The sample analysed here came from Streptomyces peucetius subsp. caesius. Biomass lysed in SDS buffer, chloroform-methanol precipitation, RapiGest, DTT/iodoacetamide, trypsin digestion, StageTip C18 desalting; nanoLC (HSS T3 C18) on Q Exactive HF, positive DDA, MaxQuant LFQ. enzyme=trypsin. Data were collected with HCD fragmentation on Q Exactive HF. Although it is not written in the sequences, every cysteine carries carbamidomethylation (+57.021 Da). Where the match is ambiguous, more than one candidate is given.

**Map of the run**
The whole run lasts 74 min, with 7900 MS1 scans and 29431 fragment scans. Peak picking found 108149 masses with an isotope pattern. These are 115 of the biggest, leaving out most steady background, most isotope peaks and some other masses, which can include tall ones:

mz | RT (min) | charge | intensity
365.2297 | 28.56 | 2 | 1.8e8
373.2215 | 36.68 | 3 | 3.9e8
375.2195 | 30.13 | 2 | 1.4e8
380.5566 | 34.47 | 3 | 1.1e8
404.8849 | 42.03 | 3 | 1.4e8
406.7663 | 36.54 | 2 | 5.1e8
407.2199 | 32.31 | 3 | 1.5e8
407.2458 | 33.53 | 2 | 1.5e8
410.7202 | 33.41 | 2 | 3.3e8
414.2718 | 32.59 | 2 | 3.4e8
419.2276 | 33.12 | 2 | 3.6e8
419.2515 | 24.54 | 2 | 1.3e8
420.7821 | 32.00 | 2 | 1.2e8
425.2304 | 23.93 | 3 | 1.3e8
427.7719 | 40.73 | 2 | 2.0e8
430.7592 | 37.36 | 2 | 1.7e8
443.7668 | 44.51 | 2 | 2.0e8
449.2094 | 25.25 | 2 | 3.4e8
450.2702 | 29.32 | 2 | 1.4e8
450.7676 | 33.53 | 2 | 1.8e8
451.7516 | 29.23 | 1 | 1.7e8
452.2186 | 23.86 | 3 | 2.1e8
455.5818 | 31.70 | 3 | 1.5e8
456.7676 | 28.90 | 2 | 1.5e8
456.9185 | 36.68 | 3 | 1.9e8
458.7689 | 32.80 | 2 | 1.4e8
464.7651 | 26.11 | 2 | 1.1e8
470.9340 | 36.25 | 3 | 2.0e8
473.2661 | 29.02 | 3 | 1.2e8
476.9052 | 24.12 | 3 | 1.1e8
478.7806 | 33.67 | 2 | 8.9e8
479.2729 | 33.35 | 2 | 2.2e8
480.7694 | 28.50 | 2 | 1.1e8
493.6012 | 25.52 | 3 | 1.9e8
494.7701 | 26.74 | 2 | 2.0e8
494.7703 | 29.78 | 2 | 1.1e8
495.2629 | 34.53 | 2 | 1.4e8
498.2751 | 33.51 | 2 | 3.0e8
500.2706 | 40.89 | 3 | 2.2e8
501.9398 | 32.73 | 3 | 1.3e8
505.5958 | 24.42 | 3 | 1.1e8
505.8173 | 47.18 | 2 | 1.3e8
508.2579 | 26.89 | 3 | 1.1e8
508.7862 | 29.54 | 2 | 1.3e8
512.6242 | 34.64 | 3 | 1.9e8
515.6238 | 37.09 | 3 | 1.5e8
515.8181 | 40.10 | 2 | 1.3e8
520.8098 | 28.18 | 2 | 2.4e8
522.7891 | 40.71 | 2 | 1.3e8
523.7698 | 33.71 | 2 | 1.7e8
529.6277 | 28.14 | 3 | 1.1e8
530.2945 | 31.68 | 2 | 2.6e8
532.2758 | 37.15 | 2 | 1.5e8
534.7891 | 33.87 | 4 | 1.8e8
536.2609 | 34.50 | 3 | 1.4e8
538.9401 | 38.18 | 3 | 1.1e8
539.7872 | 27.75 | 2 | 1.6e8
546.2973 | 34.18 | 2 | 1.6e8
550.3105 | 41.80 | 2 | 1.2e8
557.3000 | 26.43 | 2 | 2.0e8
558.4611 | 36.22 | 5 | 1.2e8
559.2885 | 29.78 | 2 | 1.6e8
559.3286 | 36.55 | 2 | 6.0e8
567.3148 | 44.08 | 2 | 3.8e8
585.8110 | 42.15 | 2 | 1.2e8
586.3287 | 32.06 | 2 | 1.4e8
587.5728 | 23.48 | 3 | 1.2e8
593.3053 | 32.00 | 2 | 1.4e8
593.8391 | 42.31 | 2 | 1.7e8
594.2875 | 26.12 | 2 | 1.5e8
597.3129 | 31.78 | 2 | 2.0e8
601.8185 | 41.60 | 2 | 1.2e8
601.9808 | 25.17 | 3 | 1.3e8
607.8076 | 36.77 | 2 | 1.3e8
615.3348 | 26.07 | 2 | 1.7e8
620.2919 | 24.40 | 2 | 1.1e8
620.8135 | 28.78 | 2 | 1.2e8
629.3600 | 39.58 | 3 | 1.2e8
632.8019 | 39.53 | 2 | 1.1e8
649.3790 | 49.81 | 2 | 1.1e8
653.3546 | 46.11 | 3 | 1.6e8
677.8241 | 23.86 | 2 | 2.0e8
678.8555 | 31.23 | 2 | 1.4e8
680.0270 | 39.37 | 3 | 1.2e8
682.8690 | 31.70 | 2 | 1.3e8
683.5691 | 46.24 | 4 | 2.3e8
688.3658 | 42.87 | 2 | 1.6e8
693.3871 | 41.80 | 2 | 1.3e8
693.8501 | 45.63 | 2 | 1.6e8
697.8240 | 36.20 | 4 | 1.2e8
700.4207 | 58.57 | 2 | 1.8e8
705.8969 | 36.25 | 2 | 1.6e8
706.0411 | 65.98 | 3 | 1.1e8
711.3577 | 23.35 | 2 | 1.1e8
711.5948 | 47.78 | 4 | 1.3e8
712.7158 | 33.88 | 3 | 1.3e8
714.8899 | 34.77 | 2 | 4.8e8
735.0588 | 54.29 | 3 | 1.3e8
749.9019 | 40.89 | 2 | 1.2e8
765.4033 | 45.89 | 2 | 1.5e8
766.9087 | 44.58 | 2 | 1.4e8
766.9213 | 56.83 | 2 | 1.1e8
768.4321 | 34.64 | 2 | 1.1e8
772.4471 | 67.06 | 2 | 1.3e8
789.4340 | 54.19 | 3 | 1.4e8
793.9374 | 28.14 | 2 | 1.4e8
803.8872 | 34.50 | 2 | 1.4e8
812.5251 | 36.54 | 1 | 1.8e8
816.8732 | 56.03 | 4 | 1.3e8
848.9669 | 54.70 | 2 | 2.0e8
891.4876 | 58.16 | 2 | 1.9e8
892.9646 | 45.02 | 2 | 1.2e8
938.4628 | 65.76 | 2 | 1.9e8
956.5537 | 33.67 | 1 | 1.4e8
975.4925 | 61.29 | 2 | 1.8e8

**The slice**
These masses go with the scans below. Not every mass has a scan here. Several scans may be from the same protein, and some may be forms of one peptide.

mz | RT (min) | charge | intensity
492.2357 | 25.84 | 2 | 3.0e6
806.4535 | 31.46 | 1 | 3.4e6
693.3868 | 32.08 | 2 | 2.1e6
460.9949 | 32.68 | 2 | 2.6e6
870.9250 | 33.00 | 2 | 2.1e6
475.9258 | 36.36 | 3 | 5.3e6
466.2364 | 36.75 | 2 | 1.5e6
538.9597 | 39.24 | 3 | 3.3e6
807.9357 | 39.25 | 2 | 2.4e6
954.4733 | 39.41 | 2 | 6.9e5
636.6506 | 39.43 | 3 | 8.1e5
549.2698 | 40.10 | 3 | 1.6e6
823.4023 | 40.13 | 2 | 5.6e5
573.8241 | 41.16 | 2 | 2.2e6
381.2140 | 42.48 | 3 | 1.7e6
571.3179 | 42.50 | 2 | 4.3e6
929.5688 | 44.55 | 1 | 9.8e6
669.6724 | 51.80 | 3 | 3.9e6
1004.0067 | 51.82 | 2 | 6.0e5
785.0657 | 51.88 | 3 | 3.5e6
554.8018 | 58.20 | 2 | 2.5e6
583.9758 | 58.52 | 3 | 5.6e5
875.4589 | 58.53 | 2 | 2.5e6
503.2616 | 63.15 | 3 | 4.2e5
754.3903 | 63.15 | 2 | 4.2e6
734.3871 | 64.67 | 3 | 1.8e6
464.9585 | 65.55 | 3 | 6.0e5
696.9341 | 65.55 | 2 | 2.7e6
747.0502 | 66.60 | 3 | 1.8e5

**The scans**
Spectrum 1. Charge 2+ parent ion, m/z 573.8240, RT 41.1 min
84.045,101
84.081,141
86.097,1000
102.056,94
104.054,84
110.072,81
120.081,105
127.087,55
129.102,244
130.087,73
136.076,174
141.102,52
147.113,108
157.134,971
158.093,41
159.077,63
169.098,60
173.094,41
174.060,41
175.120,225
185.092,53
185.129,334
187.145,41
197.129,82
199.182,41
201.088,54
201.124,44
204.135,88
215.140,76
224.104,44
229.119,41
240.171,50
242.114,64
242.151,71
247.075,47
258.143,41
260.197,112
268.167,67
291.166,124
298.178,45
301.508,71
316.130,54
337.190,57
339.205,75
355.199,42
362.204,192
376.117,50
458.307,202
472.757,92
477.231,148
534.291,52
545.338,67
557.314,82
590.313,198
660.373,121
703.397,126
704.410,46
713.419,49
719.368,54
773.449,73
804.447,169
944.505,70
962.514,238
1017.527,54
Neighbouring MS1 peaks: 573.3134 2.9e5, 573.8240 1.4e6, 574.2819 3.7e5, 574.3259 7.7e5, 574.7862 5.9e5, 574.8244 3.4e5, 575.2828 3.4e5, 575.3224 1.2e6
Match: ALGTTLLDASGK
Posterior probability: 0.99
Peak identities: 147.11 y(1) | 204.14 y(2) | 291.17 y(3) | 362.20 y(4) | 477.23 y(5) | 590.31 y(6) | 703.40 y(7) | 804.45 y(8) | 962.51 y(10) | 185.13 b(2) | 242.15 b(3) | 129.10 y(1)-18 | 130.09 y(1)-17 | 944.51 y(10)-18 | 472.76 y(10)-18^2 | 157.13 a(2) | 159.08 int GT | 187.15 int TL-28 | 197.13 int TL-18 | 201.12 int LD-28 | 215.14 int TL | 229.12 int LD | 84.08 K-17 immonium | 86.10 L/I immonium

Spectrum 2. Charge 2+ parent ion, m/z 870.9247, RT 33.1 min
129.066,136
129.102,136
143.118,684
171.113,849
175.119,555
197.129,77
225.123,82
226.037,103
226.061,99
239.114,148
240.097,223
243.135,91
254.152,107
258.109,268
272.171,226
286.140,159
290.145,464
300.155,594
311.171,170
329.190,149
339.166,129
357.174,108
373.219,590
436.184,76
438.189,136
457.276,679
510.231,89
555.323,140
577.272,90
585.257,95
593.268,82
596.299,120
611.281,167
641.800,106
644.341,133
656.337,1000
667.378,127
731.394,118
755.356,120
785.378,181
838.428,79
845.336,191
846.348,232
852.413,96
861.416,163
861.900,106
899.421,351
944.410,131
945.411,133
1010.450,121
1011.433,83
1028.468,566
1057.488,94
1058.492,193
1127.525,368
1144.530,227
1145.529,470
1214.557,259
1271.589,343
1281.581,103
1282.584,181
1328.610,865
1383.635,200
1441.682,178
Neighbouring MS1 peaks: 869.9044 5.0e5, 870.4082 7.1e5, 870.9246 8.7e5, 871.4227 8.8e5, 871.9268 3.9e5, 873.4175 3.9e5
Match: AVELGGSVENEPADTPR
Posterior probability: 0.99
Source protein: Anthracycline biosynthesis protein DnrV (dnrV, Q9ZAU2)
Peak identities: 175.12 y(1) | 272.17 y(2) | 373.22 y(3) | 656.34 y(6) | 785.38 y(7) | 899.42 y(8) | 1028.47 y(9) | 1127.53 y(10) | 1214.56 y(11) | 1271.59 y(12) | 1328.61 y(13) | 1441.68 y(14) | 171.11 b(2) | 300.16 b(3) | 1010.45 y(9)-18 | 1011.43 y(9)-17 | 596.30 b(7)-18 | 143.12 a(2) | 225.12 int EL-18 | 243.14 int EL | 357.17 int ELGG

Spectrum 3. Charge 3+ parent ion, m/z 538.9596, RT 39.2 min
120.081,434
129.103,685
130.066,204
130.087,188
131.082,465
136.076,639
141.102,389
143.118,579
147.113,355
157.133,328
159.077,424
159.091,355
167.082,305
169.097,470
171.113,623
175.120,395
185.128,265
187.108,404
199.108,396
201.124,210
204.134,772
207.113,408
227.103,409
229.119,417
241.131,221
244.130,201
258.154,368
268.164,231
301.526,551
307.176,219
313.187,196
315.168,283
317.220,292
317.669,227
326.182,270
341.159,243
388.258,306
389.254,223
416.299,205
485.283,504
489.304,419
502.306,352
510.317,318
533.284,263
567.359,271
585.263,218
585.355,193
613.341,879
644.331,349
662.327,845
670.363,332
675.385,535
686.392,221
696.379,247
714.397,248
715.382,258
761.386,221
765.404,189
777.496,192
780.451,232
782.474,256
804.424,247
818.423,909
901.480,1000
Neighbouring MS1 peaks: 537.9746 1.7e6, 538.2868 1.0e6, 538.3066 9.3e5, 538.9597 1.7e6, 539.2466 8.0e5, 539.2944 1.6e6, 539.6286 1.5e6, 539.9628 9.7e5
Match: TRLNQTPEWTALGK
Posterior probability: 0.99
Peak identities: 147.11 y(1) | 204.13 y(2) | 317.22 y(3) | 388.26 y(4) | 489.30 y(5) | 675.39 y(6) | 804.42 y(7) | 901.48 y(8) | 258.15 b(2) | 485.28 b(4) | 613.34 b(5) | 307.18 b(5)^2 | 714.40 b(6) | 129.10 y(1)-18 | 130.09 y(1)-17 | 187.11 y(2)-17 | 670.36 y(12)-18^2 | 241.13 b(2)-17 | 696.38 b(6)-18 | 686.39 a(6) | 533.28 p-17^3 | 159.09 W immonium

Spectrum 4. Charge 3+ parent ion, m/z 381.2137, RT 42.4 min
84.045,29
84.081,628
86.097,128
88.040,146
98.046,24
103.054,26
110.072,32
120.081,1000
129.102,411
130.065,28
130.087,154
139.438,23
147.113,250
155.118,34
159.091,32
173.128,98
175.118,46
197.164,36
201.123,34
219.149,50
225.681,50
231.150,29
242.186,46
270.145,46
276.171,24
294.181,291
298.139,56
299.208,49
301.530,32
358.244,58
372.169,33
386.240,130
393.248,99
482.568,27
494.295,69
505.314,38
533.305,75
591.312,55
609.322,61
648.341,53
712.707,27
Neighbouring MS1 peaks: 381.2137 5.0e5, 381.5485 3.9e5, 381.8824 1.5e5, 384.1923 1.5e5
Match: KLSGFDTVFK
Posterior probability: 0.99
Peak identities: 147.11 y(1) | 294.18 y(2) | 393.25 y(3) | 494.30 y(4) | 609.32 y(5) | 242.19 b(2) | 386.24 b(4) | 533.31 b(5) | 648.34 b(6) | 129.10 y(1)-18 | 130.09 y(1)-17 | 276.17 y(2)-18 | 591.31 y(5)-18 | 358.24 a(4) | 505.31 a(5) | 173.13 int LS-28 | 201.12 int LS | 84.08 K-17 immonium | 86.10 L/I immonium | 88.04 D immonium | 120.08 F immonium

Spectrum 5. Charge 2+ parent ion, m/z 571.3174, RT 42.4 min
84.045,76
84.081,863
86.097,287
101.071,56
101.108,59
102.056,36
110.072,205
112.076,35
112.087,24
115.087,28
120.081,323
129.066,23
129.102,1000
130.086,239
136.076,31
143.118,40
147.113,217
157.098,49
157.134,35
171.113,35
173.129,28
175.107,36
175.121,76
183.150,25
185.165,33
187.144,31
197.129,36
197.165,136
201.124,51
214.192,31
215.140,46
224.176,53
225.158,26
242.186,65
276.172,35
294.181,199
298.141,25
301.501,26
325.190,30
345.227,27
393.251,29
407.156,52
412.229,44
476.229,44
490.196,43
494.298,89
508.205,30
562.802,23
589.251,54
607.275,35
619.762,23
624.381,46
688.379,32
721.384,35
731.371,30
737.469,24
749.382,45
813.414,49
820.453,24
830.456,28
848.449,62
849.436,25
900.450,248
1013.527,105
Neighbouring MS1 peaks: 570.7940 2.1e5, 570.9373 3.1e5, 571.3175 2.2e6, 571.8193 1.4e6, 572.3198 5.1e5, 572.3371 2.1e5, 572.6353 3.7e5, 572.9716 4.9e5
Same neutral mass as scan 4, at another charge and at about the same time. Recurring here: scan 4's b(2), y(1), y(2), y(3) and y(4).
Match: KLSGFDTVFK
Posterior probability: 0.99
Peak identities: 147.11 y(1) | 294.18 y(2) | 393.25 y(3) | 494.30 y(4) | 813.41 y(7) | 900.45 y(8) | 1013.53 y(9) | 242.19 b(2) | 749.38 b(7) | 848.45 b(8) | 129.10 y(1)-18 | 130.09 y(1)-17 | 276.17 y(2)-18 | 224.18 b(2)-18 | 225.16 b(2)-17 | 731.37 b(7)-18 | 101.11 a(1) | 214.19 a(2) | 721.38 a(7) | 820.45 a(8) | 562.80 p-17^2 | 407.16 int SGFD | 84.08 K-17 immonium | 86.10 L/I immonium | 120.08 F immonium

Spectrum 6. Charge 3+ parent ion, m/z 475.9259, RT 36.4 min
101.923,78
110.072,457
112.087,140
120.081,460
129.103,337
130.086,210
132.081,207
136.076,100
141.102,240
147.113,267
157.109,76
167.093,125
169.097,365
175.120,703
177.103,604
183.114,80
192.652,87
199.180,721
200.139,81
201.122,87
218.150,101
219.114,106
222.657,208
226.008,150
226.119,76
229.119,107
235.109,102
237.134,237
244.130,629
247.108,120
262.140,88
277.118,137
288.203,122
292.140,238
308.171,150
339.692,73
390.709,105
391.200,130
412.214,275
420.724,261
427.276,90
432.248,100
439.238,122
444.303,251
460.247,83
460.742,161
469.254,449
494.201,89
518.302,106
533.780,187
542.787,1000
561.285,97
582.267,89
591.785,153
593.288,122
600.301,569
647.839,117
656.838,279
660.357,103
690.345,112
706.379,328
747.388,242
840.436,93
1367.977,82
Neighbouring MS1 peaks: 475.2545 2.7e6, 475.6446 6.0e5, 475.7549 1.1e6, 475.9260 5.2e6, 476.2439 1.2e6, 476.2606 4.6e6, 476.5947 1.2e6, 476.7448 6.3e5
Match: unidentified

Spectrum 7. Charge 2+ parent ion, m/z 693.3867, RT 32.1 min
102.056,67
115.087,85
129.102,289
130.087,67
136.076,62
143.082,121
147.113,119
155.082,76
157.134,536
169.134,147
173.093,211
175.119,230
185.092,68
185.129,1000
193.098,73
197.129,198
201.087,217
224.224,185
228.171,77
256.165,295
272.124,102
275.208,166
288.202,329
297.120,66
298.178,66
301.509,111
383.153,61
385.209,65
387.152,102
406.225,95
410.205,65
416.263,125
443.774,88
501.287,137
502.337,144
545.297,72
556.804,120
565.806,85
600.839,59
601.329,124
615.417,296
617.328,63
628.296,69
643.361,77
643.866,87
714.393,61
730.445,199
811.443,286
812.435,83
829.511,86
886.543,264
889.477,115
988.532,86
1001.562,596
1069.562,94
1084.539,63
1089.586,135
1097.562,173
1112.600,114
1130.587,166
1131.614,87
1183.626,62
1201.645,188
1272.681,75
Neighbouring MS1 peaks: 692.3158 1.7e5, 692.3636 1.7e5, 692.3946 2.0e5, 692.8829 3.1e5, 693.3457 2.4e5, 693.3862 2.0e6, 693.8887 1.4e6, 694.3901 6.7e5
Match: no confident match

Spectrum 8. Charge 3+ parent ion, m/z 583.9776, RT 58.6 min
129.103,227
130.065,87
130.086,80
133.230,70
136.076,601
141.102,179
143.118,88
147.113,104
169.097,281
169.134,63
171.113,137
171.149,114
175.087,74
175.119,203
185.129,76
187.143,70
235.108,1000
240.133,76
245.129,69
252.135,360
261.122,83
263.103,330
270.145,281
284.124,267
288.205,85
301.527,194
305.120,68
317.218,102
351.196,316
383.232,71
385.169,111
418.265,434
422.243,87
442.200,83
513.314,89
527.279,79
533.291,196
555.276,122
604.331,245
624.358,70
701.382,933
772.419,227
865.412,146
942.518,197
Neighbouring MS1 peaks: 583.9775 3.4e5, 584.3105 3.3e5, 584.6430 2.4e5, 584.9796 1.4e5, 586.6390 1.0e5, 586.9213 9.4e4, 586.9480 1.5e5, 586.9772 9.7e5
Match: DFYPATLGLAPADTGLK
Posterior probability: 0.99
Source protein: Anthracycline biosynthesis protein DnrV (dnrV, Q9ZAU2)
Peak identities: 147.11 y(1) | 317.22 y(3) | 418.27 y(4) | 533.29 y(5) | 604.33 y(6) | 701.38 y(7) | 351.20 y(7)^2 | 772.42 y(8) | 942.52 y(10) | 263.10 b(2) | 865.41 b(8) | 129.10 y(1)-18 | 130.09 y(1)-17 | 235.11 a(2) | 141.10 int PA-28 | 143.12 int LG-28 | 169.10 int PA | 171.11 int LG | 185.13 int LA | 240.13 int APA | 252.14 int PAT-18 | 261.12 int YP | 270.15 int PAT | 284.12 int PAD | 383.23 int PATL | 385.17 int PADT | 555.28 int PADTGL | 136.08 Y immonium

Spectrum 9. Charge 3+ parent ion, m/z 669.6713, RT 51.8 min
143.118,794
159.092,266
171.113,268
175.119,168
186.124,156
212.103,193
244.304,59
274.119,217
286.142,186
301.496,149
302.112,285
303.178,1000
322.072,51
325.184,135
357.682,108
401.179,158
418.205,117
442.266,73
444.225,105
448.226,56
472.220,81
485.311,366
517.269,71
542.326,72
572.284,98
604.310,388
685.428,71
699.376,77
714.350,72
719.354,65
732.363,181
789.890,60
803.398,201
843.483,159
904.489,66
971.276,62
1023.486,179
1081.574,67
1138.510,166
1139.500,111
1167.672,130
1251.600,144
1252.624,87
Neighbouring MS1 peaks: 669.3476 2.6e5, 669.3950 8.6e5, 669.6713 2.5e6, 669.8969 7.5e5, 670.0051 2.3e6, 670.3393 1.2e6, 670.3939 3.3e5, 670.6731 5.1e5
Match: AVDWVGKLDGYAQSVDQR
Posterior probability: 0.99
Peak identities: 175.12 y(1) | 303.18 y(2) | 418.21 y(3) | 517.27 y(4) | 604.31 y(5) | 732.36 y(6) | 803.40 y(7) | 1023.49 y(9) | 1138.51 y(10) | 1251.60 y(11) | 171.11 b(2) | 286.14 b(3) | 472.22 b(4) | 401.18 y(3)-17 | 714.35 y(6)-18 | 357.68 y(6)-18^2 | 143.12 a(2) | 444.23 a(4) | 186.12 int GK | 274.12 int DW-28 | 302.11 int DW | 159.09 W immonium

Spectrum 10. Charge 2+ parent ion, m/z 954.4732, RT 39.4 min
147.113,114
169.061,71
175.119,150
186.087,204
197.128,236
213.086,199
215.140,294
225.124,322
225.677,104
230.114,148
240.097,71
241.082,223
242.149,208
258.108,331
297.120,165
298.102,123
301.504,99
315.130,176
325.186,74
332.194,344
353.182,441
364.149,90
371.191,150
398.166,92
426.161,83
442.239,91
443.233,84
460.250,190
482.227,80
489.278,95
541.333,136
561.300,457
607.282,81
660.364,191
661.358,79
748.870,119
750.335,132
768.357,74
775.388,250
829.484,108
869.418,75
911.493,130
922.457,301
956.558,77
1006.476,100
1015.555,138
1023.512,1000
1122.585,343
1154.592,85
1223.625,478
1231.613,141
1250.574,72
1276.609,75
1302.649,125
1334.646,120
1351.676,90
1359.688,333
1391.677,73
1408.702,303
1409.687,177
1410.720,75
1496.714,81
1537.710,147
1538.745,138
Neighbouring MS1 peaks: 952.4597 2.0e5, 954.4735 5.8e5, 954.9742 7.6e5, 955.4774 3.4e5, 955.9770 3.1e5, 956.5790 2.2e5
Match: ELQEGQTVTFDVTQGQK
Posterior probability: 0.95
Peak identities: 147.11 y(1) | 332.19 y(3) | 460.25 y(4) | 561.30 y(5) | 660.36 y(6) | 775.39 y(7) | 922.46 y(8) | 1023.51 y(9) | 1122.59 y(10) | 1223.63 y(11) | 1351.68 y(12) | 1408.70 y(13) | 371.19 b(3) | 442.24 y(4)-18 | 1006.48 y(9)-17 | 1334.65 y(12)-17 | 1391.68 y(13)-17 | 225.12 b(2)-18 | 353.18 b(3)-18 | 482.23 b(4)-18 | 768.36 b(7)-18 | 215.14 a(2) | 186.09 int GQ | 230.11 int QT | 240.10 int QE-18 | 242.15 int LQ | 258.11 int QE | 297.12 int QEG-18 | 315.13 int QEG | 364.15 int TFD

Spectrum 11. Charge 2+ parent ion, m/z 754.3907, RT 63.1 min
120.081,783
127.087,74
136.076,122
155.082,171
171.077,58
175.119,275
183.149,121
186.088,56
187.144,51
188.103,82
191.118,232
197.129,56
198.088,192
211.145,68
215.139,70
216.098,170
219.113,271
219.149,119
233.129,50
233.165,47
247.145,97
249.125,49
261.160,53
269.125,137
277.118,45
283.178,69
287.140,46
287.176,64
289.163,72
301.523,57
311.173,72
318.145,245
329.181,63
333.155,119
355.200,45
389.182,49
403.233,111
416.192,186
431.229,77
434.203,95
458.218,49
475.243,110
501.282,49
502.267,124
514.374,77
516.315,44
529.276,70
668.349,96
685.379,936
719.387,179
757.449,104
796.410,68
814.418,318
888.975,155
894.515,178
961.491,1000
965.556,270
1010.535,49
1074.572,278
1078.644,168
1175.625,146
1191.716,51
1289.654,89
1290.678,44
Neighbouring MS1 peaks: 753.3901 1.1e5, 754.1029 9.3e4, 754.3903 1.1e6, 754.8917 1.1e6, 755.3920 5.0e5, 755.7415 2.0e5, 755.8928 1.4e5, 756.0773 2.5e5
Match: FANTLFEPIWNR
Posterior probability: 0.99
Source protein: Glucose-6-phosphate 1-dehydrogenase (zwf, A0ABY6I3T7)
Peak identities: 175.12 y(1) | 289.16 y(2) | 475.24 y(3) | 685.38 y(5) | 814.42 y(6) | 961.49 y(7) | 1074.57 y(8) | 1175.63 y(9) | 1289.65 y(10) | 219.11 b(2) | 333.16 b(3) | 434.20 b(4) | 458.22 y(3)-17 | 668.35 y(5)-17 | 796.41 y(6)-18 | 416.19 b(4)-18 | 529.28 b(5)-18 | 191.12 a(2) | 183.15 int PI-28 | 186.09 int AN | 187.14 int TL-28 | 188.10 int NT-28 | 197.13 int TL-18 | 198.09 int NT-18 | 211.15 int PI | 215.14 int TL | 216.10 int NT | 233.17 int LF-28 | 249.13 int FE-28 | 261.16 int LF | 277.12 int FE | 311.17 int NTL-18 | 329.18 int NTL | 120.08 F immonium

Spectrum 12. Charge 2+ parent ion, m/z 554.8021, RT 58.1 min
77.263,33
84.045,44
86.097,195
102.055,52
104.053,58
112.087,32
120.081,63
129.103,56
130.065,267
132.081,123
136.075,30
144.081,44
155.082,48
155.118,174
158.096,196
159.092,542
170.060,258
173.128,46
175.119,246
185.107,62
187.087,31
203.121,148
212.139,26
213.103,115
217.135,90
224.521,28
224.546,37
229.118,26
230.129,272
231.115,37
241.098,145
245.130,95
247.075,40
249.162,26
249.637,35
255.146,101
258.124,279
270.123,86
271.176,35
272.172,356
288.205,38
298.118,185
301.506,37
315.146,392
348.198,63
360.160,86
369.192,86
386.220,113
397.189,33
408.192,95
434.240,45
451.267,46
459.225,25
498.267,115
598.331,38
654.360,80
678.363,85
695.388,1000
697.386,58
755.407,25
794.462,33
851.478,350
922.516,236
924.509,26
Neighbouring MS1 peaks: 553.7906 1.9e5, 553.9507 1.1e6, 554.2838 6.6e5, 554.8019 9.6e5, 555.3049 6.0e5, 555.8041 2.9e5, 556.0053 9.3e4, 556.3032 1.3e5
Match: WAGVPFYLR
Posterior probability: 0.99
Source protein: Glucose-6-phosphate 1-dehydrogenase (zwf, A0ABY6I3T7)
Peak identities: 175.12 y(1) | 288.21 y(2) | 451.27 y(3) | 598.33 y(4) | 695.39 y(5) | 348.20 y(5)^2 | 794.46 y(6) | 851.48 y(7) | 922.52 y(8) | 258.12 b(2) | 315.15 b(3) | 271.18 y(2)-17 | 434.24 y(3)-17 | 678.36 y(5)-17 | 230.13 a(2) | 217.14 int PF-28 | 245.13 int PF | 408.19 int PFY | 86.10 L/I immonium | 112.09 R-17 immonium | 120.08 F immonium | 136.08 Y immonium | 159.09 W immonium
Apparently also in the isolation window: VMLDMLEATVGPEPR/3 at m/z 553.28, with 231.12 b(2) | 272.17 y(2) | 459.23 b(4) | 498.27 y(4) | 654.36 y(6) | 755.41 y(7)

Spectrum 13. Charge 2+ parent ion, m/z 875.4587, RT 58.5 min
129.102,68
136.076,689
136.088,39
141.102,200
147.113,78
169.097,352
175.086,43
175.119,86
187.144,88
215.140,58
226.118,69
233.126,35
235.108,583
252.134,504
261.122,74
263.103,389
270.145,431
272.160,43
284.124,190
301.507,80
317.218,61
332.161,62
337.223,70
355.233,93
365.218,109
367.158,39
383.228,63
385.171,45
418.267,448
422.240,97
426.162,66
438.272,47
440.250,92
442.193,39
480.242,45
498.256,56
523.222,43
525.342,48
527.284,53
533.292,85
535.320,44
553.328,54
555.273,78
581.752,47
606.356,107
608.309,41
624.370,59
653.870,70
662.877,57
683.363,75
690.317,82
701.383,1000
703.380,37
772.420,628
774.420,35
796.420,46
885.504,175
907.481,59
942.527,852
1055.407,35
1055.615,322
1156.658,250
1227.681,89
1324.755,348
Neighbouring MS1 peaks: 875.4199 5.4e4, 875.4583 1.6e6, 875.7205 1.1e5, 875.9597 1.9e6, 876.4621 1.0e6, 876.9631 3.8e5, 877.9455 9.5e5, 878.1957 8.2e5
Same neutral mass as scan 8, at another charge and at about the same time. Shared peaks include scan 8's b(2), y(1), y(3), y(4), y(5), y(7), y(8) and y(10).
Match: DFYPATLGLAPADTGLK
Posterior probability: 0.99
Source protein: Anthracycline biosynthesis protein DnrV (dnrV, Q9ZAU2)
Peak identities: 147.11 y(1) | 317.22 y(3) | 418.27 y(4) | 533.29 y(5) | 701.38 y(7) | 772.42 y(8) | 885.50 y(9) | 942.53 y(10) | 1055.62 y(11) | 1156.66 y(12) | 1324.76 y(14) | 662.88 y(14)^2 | 263.10 b(2) | 426.16 b(3) | 523.22 b(4) | 129.10 y(1)-18 | 653.87 y(14)-18^2 | 235.11 a(2) | 141.10 int PA-28 | 169.10 int PA | 187.14 int TL-28 | 215.14 int TL | 233.13 int YP-28 | 252.13 int PAT-18 | 261.12 int YP | 270.15 int PAT | 272.16 int TLG | 284.12 int PAD | 332.16 int YPA | 355.23 int LGLA | 383.23 int PATL | 385.17 int PADT | 440.25 int PATLG | 442.19 int PADTG | 555.27 int PADTGL | 136.08 Y immonium

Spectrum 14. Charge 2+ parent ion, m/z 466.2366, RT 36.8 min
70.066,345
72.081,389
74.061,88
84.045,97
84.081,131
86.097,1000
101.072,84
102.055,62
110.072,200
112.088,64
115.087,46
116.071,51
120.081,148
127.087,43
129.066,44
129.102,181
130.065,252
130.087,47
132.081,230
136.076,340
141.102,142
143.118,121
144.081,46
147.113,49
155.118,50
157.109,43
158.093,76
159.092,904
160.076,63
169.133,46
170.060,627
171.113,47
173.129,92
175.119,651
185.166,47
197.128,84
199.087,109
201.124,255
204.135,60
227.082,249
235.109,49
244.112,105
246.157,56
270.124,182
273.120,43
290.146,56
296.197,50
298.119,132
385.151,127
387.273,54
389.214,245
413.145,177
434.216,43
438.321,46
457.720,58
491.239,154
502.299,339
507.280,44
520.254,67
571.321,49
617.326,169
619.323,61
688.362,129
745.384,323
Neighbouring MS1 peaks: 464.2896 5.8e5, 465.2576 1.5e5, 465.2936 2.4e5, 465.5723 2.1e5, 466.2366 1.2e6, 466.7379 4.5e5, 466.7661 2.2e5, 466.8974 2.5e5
Match: WGADIVDR
Posterior probability: 0.99
Source protein: Glycerophosphodiester phosphodiesterase family protein (OGH68_04275, A0ABY6I1K6)
Peak identities: 175.12 y(1) | 290.15 y(2) | 389.21 y(3) | 502.30 y(4) | 617.33 y(5) | 688.36 y(6) | 745.38 y(7) | 157.11 y(1)-18 | 158.09 y(1)-17 | 273.12 y(2)-17 | 457.72 p-17^2 | 101.07 int GA-28 | 129.07 int GA | 72.08 V immonium | 86.10 L/I immonium | 112.09 R-17 immonium | 159.09 W immonium

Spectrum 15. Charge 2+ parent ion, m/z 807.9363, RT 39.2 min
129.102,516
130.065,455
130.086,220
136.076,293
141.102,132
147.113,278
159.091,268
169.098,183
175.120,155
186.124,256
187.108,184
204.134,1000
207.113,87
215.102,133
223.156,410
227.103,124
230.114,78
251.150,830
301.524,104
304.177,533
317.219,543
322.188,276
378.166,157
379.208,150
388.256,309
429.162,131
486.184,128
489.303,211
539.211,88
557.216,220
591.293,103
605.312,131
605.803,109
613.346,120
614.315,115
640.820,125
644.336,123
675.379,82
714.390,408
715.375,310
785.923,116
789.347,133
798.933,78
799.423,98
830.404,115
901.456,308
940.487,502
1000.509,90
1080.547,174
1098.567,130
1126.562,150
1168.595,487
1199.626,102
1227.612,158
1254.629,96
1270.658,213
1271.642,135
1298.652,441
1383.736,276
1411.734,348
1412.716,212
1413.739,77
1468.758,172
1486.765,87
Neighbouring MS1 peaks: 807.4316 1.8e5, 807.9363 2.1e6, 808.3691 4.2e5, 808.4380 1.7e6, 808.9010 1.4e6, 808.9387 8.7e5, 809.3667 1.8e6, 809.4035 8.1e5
The same neutral mass as scan 3, at another charge and at about the same time. Shared peaks include scan 3's b(5), b(6), y(1), y(2), y(3), y(4), y(5) and y(6).
Match: TRLNQTPEWTALGK
Posterior probability: 0.99
Peak identities: 147.11 y(1) | 204.13 y(2) | 317.22 y(3) | 388.26 y(4) | 489.30 y(5) | 675.38 y(6) | 613.35 b(5) | 714.39 b(6) | 940.49 b(8) | 1126.56 b(9) | 1227.61 b(10) | 614.32 b(10)^2 | 1298.65 b(11) | 1411.73 b(12) | 1468.76 b(13) | 129.10 y(1)-18 | 130.09 y(1)-17 | 186.12 y(2)-18 | 187.11 y(2)-17 | 605.80 b(10)-17^2 | 640.82 b(11)-18^2 | 1098.57 a(9) | 1270.66 a(11) | 1383.74 a(12) | 798.93 p-18^2 | 799.42 p-17^2 | 227.10 int PE | 230.11 int QT | 159.09 W immonium

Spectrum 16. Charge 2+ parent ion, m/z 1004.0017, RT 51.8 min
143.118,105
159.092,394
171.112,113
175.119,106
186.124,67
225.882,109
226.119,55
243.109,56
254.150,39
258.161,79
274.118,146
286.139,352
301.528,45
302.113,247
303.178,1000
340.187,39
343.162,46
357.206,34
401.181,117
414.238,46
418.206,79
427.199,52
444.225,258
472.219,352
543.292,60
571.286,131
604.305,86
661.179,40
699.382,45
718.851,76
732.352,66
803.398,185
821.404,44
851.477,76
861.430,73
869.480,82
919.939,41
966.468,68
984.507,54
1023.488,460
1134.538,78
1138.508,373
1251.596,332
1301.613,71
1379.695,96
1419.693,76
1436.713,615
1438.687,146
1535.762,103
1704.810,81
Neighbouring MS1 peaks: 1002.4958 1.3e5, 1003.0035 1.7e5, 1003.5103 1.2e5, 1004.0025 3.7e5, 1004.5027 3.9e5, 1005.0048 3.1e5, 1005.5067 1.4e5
The same neutral mass as scan 9, in a different charge state and at about the same time. Shared peaks include that scan's y(2), y(3), y(5), y(6), y(7), y(9), y(10) and y(11).
Match: AVDWVGKLDGYAQSVDQR
Posterior probability: 0.99
Peak identities: 175.12 y(1) | 303.18 y(2) | 418.21 y(3) | 604.31 y(5) | 732.35 y(6) | 803.40 y(7) | 966.47 y(8) | 1023.49 y(9) | 1138.51 y(10) | 1251.60 y(11) | 1379.70 y(12) | 1436.71 y(13) | 718.85 y(13)^2 | 1535.76 y(14) | 861.43 y(15)^2 | 171.11 b(2) | 286.14 b(3) | 472.22 b(4) | 571.29 b(5) | 869.48 b(8) | 984.51 b(9) | 1704.81 b(16) | 401.18 y(3)-17 | 1419.69 y(13)-17 | 851.48 b(8)-18 | 143.12 a(2) | 444.23 a(4) | 543.29 a(5) | 186.12 int GK | 274.12 int DW-28 | 302.11 int DW | 343.16 int VDQ | 159.09 W immonium

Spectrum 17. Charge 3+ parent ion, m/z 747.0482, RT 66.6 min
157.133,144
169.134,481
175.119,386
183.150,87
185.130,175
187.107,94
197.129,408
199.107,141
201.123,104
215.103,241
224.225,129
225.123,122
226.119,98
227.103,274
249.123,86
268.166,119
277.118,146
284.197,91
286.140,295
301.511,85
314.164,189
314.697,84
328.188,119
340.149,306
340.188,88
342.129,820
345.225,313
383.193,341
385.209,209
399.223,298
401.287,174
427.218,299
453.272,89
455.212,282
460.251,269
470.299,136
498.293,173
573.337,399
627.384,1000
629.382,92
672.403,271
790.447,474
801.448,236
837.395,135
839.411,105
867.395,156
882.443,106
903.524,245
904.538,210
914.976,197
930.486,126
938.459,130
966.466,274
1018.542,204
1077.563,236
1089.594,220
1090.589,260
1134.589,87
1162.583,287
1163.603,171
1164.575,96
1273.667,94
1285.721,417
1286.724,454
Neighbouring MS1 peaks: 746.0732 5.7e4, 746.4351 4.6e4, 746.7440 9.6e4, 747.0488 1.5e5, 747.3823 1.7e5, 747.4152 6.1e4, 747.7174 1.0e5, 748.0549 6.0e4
Match: (-17.03)-QLDAGGGERVPVFEEVLDAVR
Posterior probability: 0.99
Source protein: Glycerophosphodiester phosphodiesterase family protein (OGH68_04275, A0ABY6I1K6)
Peak identities: 175.12 y(1) | 345.23 y(3) | 460.25 y(4) | 573.34 y(5) | 672.40 y(6) | 801.45 y(7) | 930.49 y(8) | 1077.56 y(9) | 1273.67 y(11) | 914.98 y(17)^2 | 225.12 b(2) | 340.15 b(3) | 867.40 b(9) | 966.47 b(10) | 1162.58 b(12) | 328.19 y(6)-17^2 | 197.13 a(2) | 1134.59 a(12) | 286.14 int DAV | 399.22 int VLDA

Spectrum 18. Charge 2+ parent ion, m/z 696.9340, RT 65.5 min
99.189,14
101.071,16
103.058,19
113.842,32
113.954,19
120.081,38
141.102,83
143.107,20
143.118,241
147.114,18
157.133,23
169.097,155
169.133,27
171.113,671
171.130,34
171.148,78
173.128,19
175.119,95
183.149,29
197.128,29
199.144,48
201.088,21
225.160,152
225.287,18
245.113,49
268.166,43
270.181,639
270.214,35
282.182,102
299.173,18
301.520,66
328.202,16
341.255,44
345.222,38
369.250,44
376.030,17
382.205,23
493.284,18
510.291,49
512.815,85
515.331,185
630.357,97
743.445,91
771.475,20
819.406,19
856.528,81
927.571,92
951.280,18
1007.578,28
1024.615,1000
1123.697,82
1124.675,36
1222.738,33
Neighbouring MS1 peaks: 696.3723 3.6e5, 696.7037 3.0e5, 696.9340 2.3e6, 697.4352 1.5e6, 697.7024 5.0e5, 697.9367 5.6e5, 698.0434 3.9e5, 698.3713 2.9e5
Match: AVVVPALLDVAGLR
Posterior probability: 0.99
Peak identities: 175.12 y(1) | 345.22 y(3) | 515.33 y(5) | 630.36 y(6) | 743.45 y(7) | 856.53 y(8) | 927.57 y(9) | 1024.62 y(10) | 512.82 y(10)^2 | 1123.70 y(11) | 1222.74 y(12) | 171.11 b(2) | 270.18 b(3) | 369.25 b(4) | 328.20 y(3)-17 | 1007.58 y(10)-17 | 143.12 a(2) | 341.26 a(4) | 141.10 int PA-28 | 169.10 int PA | 169.13 int VP-28 | 171.15 int VV-28 | 197.13 int VP | 199.14 int VV | 268.17 int VPA | 282.18 int PAL | 510.29 int PALLD

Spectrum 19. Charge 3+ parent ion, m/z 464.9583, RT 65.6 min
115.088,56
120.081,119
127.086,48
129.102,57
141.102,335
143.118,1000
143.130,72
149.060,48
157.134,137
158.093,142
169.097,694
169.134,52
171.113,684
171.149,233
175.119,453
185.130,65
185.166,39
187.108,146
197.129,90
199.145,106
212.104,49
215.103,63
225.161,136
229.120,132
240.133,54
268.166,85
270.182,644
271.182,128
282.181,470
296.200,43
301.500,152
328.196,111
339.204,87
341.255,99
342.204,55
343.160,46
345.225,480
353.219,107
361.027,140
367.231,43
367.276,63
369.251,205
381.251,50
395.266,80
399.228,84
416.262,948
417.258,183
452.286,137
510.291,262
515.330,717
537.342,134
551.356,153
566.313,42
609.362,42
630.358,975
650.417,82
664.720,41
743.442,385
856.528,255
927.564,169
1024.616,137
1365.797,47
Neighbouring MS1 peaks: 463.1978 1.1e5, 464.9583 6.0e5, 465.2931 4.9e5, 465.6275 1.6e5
The same neutral mass as scan 18, in a different charge state and at about the same time. The peaks in common include scan 18's y(1), y(3), y(5), y(6), y(7), y(8), y(9) and y(10).
Match: AVVVPALLDVAGLR
Posterior probability: 0.99
Peak identities: 175.12 y(1) | 345.23 y(3) | 416.26 y(4) | 515.33 y(5) | 630.36 y(6) | 743.44 y(7) | 856.53 y(8) | 927.56 y(9) | 1024.62 y(10) | 171.11 b(2) | 270.18 b(3) | 369.25 b(4) | 537.34 b(6) | 158.09 y(1)-17 | 328.20 y(3)-17 | 143.12 a(2) | 341.26 a(4) | 141.10 int PA-28 | 157.13 int AL-28 | 169.10 int PA | 169.13 int VP-28 | 171.15 int VV-28 | 185.13 int AL | 187.11 int DV-28 | 197.13 int VP | 199.15 int VV | 215.10 int DV | 229.12 int LD | 268.17 int VPA | 282.18 int PAL | 296.20 int VVP | 342.20 int LLD | 343.16 int DVAG | 381.25 int VPAL | 395.27 int VVVP | 510.29 int PALLD | 609.36 int PALLDV

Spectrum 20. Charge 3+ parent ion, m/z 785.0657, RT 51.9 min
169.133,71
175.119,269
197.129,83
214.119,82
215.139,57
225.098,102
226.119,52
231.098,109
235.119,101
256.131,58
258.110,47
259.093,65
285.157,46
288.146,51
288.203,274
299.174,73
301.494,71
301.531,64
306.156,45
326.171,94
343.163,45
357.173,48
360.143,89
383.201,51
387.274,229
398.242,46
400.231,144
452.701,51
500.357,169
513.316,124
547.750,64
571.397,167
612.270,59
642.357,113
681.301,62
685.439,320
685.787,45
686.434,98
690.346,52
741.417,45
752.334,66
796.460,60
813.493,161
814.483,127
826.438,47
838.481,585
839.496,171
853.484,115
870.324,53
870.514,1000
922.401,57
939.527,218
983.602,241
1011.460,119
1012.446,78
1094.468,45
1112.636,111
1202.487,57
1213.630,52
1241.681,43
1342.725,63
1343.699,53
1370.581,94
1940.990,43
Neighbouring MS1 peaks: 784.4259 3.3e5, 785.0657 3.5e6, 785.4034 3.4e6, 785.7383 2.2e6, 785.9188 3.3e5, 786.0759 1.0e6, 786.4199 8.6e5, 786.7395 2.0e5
Match: APHSPFDSTATEELGQNALVIR
Posterior probability: 0.99
Source protein: Glucose-6-phosphate 1-dehydrogenase (zwf, A0ABY6I3T7)
Peak identities: 175.12 y(1) | 288.20 y(2) | 387.27 y(3) | 500.36 y(4) | 571.40 y(5) | 685.44 y(6) | 813.49 y(7) | 870.51 y(8) | 983.60 y(9) | 1112.64 y(10) | 1241.68 y(11) | 1342.73 y(12) | 306.16 b(3) | 752.33 b(7) | 1011.46 b(10) | 1370.58 b(13) | 685.79 b(13)^2 | 796.46 y(7)-17 | 853.48 y(8)-17 | 288.15 b(3)-18 | 922.40 b(9)-18 | 1094.47 b(11)-18 | 547.75 b(11)-18^2 | 612.27 b(12)-18^2 | 225.10 int HS | 231.10 int TE | 235.12 int PH | 259.09 int EE | 299.17 int LGQ | 360.14 int TEE | 398.24 int NALV | 681.30 int PHSPFD

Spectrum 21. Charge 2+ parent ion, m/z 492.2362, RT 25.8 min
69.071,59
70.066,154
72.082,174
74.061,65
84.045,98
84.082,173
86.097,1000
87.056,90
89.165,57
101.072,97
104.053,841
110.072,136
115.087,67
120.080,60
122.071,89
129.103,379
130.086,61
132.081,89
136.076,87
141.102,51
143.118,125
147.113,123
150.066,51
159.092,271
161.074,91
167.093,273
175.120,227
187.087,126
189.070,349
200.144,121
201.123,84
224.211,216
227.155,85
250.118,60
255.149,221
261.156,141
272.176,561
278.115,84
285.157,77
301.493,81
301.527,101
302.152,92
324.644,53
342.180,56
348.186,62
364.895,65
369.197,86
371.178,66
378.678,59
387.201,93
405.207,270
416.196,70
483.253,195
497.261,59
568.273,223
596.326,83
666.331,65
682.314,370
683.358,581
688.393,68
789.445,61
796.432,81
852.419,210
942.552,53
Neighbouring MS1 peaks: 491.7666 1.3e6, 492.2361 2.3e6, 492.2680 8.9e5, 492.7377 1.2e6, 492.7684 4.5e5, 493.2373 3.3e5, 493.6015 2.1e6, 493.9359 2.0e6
Match: MGINYGSNK
Posterior probability: 0.99
Peak identities: 147.11 y(1) | 261.16 y(2) | 348.19 y(3) | 405.21 y(4) | 568.27 y(5) | 682.31 y(6) | 852.42 y(8) | 189.07 b(2) | 302.15 b(3) | 416.20 b(4) | 129.10 y(1)-18 | 130.09 y(1)-17 | 387.20 y(4)-18 | 161.07 a(2) | 285.16 int GIN | 84.08 K-17 immonium | 86.10 L/I immonium | 87.06 N immonium | 104.05 M immonium | 136.08 Y immonium

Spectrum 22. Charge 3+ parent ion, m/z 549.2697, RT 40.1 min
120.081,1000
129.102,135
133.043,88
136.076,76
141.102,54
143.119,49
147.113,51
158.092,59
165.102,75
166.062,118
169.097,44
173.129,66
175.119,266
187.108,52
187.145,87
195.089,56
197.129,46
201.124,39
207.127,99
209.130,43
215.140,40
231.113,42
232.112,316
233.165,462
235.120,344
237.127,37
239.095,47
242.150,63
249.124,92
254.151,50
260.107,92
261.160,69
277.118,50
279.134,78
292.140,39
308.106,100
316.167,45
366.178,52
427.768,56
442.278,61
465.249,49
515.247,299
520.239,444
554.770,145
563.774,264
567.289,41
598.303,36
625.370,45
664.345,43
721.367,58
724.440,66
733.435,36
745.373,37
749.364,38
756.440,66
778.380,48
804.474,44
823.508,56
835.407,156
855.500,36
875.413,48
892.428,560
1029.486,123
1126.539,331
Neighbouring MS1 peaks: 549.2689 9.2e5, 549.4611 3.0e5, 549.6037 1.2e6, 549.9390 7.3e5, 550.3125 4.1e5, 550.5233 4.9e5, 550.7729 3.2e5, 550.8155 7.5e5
Match: LFCVPHGGGGPSSFAR
Posterior probability: 0.99
Peak identities: 175.12 y(1) | 567.29 y(5) | 664.35 y(6) | 721.37 y(7) | 778.38 y(8) | 835.41 y(9) | 892.43 y(10) | 1029.49 y(11) | 515.25 y(11)^2 | 1126.54 y(12) | 563.77 y(12)^2 | 261.16 b(2) | 158.09 y(1)-17 | 554.77 y(12)-18^2 | 233.17 a(2) | 195.09 int HG | 197.13 int VP | 232.11 int CV-28 | 235.12 int PH | 260.11 int CV | 292.14 int PHG | 308.11 int FC | 120.08 F immonium | 133.04 C(cam) immonium
Apparently also in the isolation window: AGIVSQVPLGR/2 at m/z 548.83, with 242.15 b(3) | 442.28 y(4) | 756.44 y(7) | 855.50 y(8)

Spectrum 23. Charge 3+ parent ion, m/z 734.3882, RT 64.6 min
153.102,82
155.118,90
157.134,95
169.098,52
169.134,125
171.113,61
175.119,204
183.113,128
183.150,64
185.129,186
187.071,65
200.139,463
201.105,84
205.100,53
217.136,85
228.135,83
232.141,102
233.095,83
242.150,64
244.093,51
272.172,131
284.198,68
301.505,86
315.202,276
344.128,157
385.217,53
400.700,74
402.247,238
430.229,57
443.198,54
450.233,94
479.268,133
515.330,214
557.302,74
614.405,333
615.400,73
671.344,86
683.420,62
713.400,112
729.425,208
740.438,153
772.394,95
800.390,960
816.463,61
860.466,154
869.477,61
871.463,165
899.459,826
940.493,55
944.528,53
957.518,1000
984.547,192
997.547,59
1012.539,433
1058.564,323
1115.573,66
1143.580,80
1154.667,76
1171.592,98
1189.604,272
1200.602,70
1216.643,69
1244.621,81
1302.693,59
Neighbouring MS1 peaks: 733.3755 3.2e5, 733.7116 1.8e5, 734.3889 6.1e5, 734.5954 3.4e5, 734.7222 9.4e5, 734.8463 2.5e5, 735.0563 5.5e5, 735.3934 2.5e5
Match: RVETAGGEVIMTPMDVLGLGR
Posterior probability: 0.99
Source protein: Anthracycline biosynthesis protein DnrV (dnrV, Q9ZAU2)
Peak identities: 175.12 y(1) | 232.14 y(2) | 402.25 y(4) | 515.33 y(5) | 614.41 y(6) | 729.43 y(7) | 860.47 y(8) | 957.52 y(9) | 479.27 y(9)^2 | 1058.56 y(10) | 1189.60 y(11) | 1302.69 y(12) | 385.22 b(3) | 557.30 b(5) | 671.34 b(7) | 800.39 b(8) | 400.70 b(8)^2 | 899.46 b(9) | 450.23 b(9)^2 | 1012.54 b(10) | 1143.58 b(11) | 1244.62 b(12) | 940.49 y(9)-17 | 1171.59 y(11)-18 | 772.39 a(8) | 871.46 a(9) | 984.55 a(10) | 1216.64 a(12) | 171.11 int LG | 187.07 int GE | 205.10 int MT-28 | 228.14 int GLG | 233.10 int MT | 244.09 int GGE | 284.20 int LGL | 344.13 int PMD | 443.20 int PMDV

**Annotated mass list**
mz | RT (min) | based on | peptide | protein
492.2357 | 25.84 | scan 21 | MGINYGSNK | -
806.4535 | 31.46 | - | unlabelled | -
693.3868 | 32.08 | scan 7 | unlabelled | -
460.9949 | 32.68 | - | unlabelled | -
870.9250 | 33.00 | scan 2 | AVELGGSVENEPADTPR | dnrV
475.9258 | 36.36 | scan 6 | unlabelled | -
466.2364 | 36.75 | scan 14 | WGADIVDR | Glycerophosphodiester phosphodiesterase family protein (A0ABY6I1K6)
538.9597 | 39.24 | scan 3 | TRLNQTPEWTALGK | -
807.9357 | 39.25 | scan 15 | TRLNQTPEWTALGK | -
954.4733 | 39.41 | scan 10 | ELQEGQTVTFDVTQGQK | -
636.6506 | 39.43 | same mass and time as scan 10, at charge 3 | ELQEGQTVTFDVTQGQK | -
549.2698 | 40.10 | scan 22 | LFCVPHGGGGPSSFAR | -
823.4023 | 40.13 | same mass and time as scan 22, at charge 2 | LFCVPHGGGGPSSFAR | -
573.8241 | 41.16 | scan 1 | ALGTTLLDASGK | -
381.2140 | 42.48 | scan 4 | KLSGFDTVFK | -
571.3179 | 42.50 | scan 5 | KLSGFDTVFK | -
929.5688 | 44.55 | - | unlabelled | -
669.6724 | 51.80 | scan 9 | AVDWVGKLDGYAQSVDQR | -
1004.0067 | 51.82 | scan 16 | AVDWVGKLDGYAQSVDQR | -
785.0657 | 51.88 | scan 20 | APHSPFDSTATEELGQNALVIR | zwf
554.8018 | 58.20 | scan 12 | WAGVPFYLR | zwf
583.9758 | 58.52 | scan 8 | DFYPATLGLAPADTGLK | dnrV
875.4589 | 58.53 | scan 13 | DFYPATLGLAPADTGLK | dnrV
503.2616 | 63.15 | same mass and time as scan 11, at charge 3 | FANTLFEPIWNR | zwf
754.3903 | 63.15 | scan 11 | FANTLFEPIWNR | zwf
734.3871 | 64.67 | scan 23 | RVETAGGEVIMTPMDVLGLGR | dnrV
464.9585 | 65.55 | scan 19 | AVVVPALLDVAGLR | -
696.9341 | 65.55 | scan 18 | AVVVPALLDVAGLR | -
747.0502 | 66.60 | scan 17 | (-17.03)-QLDAGGGERVPVFEEVLDAVR | Glycerophosphodiester phosphodiesterase family protein (A0ABY6I1K6)

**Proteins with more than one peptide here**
- Scans 2, 8, 13 and 23: 3 peptides of Anthracycline biosynthesis protein DnrV (dnrV, Q9ZAU2). These scans cover residues 99-119, 166-182 and 228-244 of its 275 residues.
- Scans 11, 12 and 20: 3 peptides of Glucose-6-phosphate 1-dehydrogenase (zwf, A0ABY6I3T7). These scans cover residues 217-228, 351-359 and 378-399 of its 510 residues.
- Scans 14 and 17: 2 peptides of Glycerophosphodiester phosphodiesterase family protein (OGH68_04275, A0ABY6I1K6). These scans cover residues 74-94 and 152-159 of its 227 residues.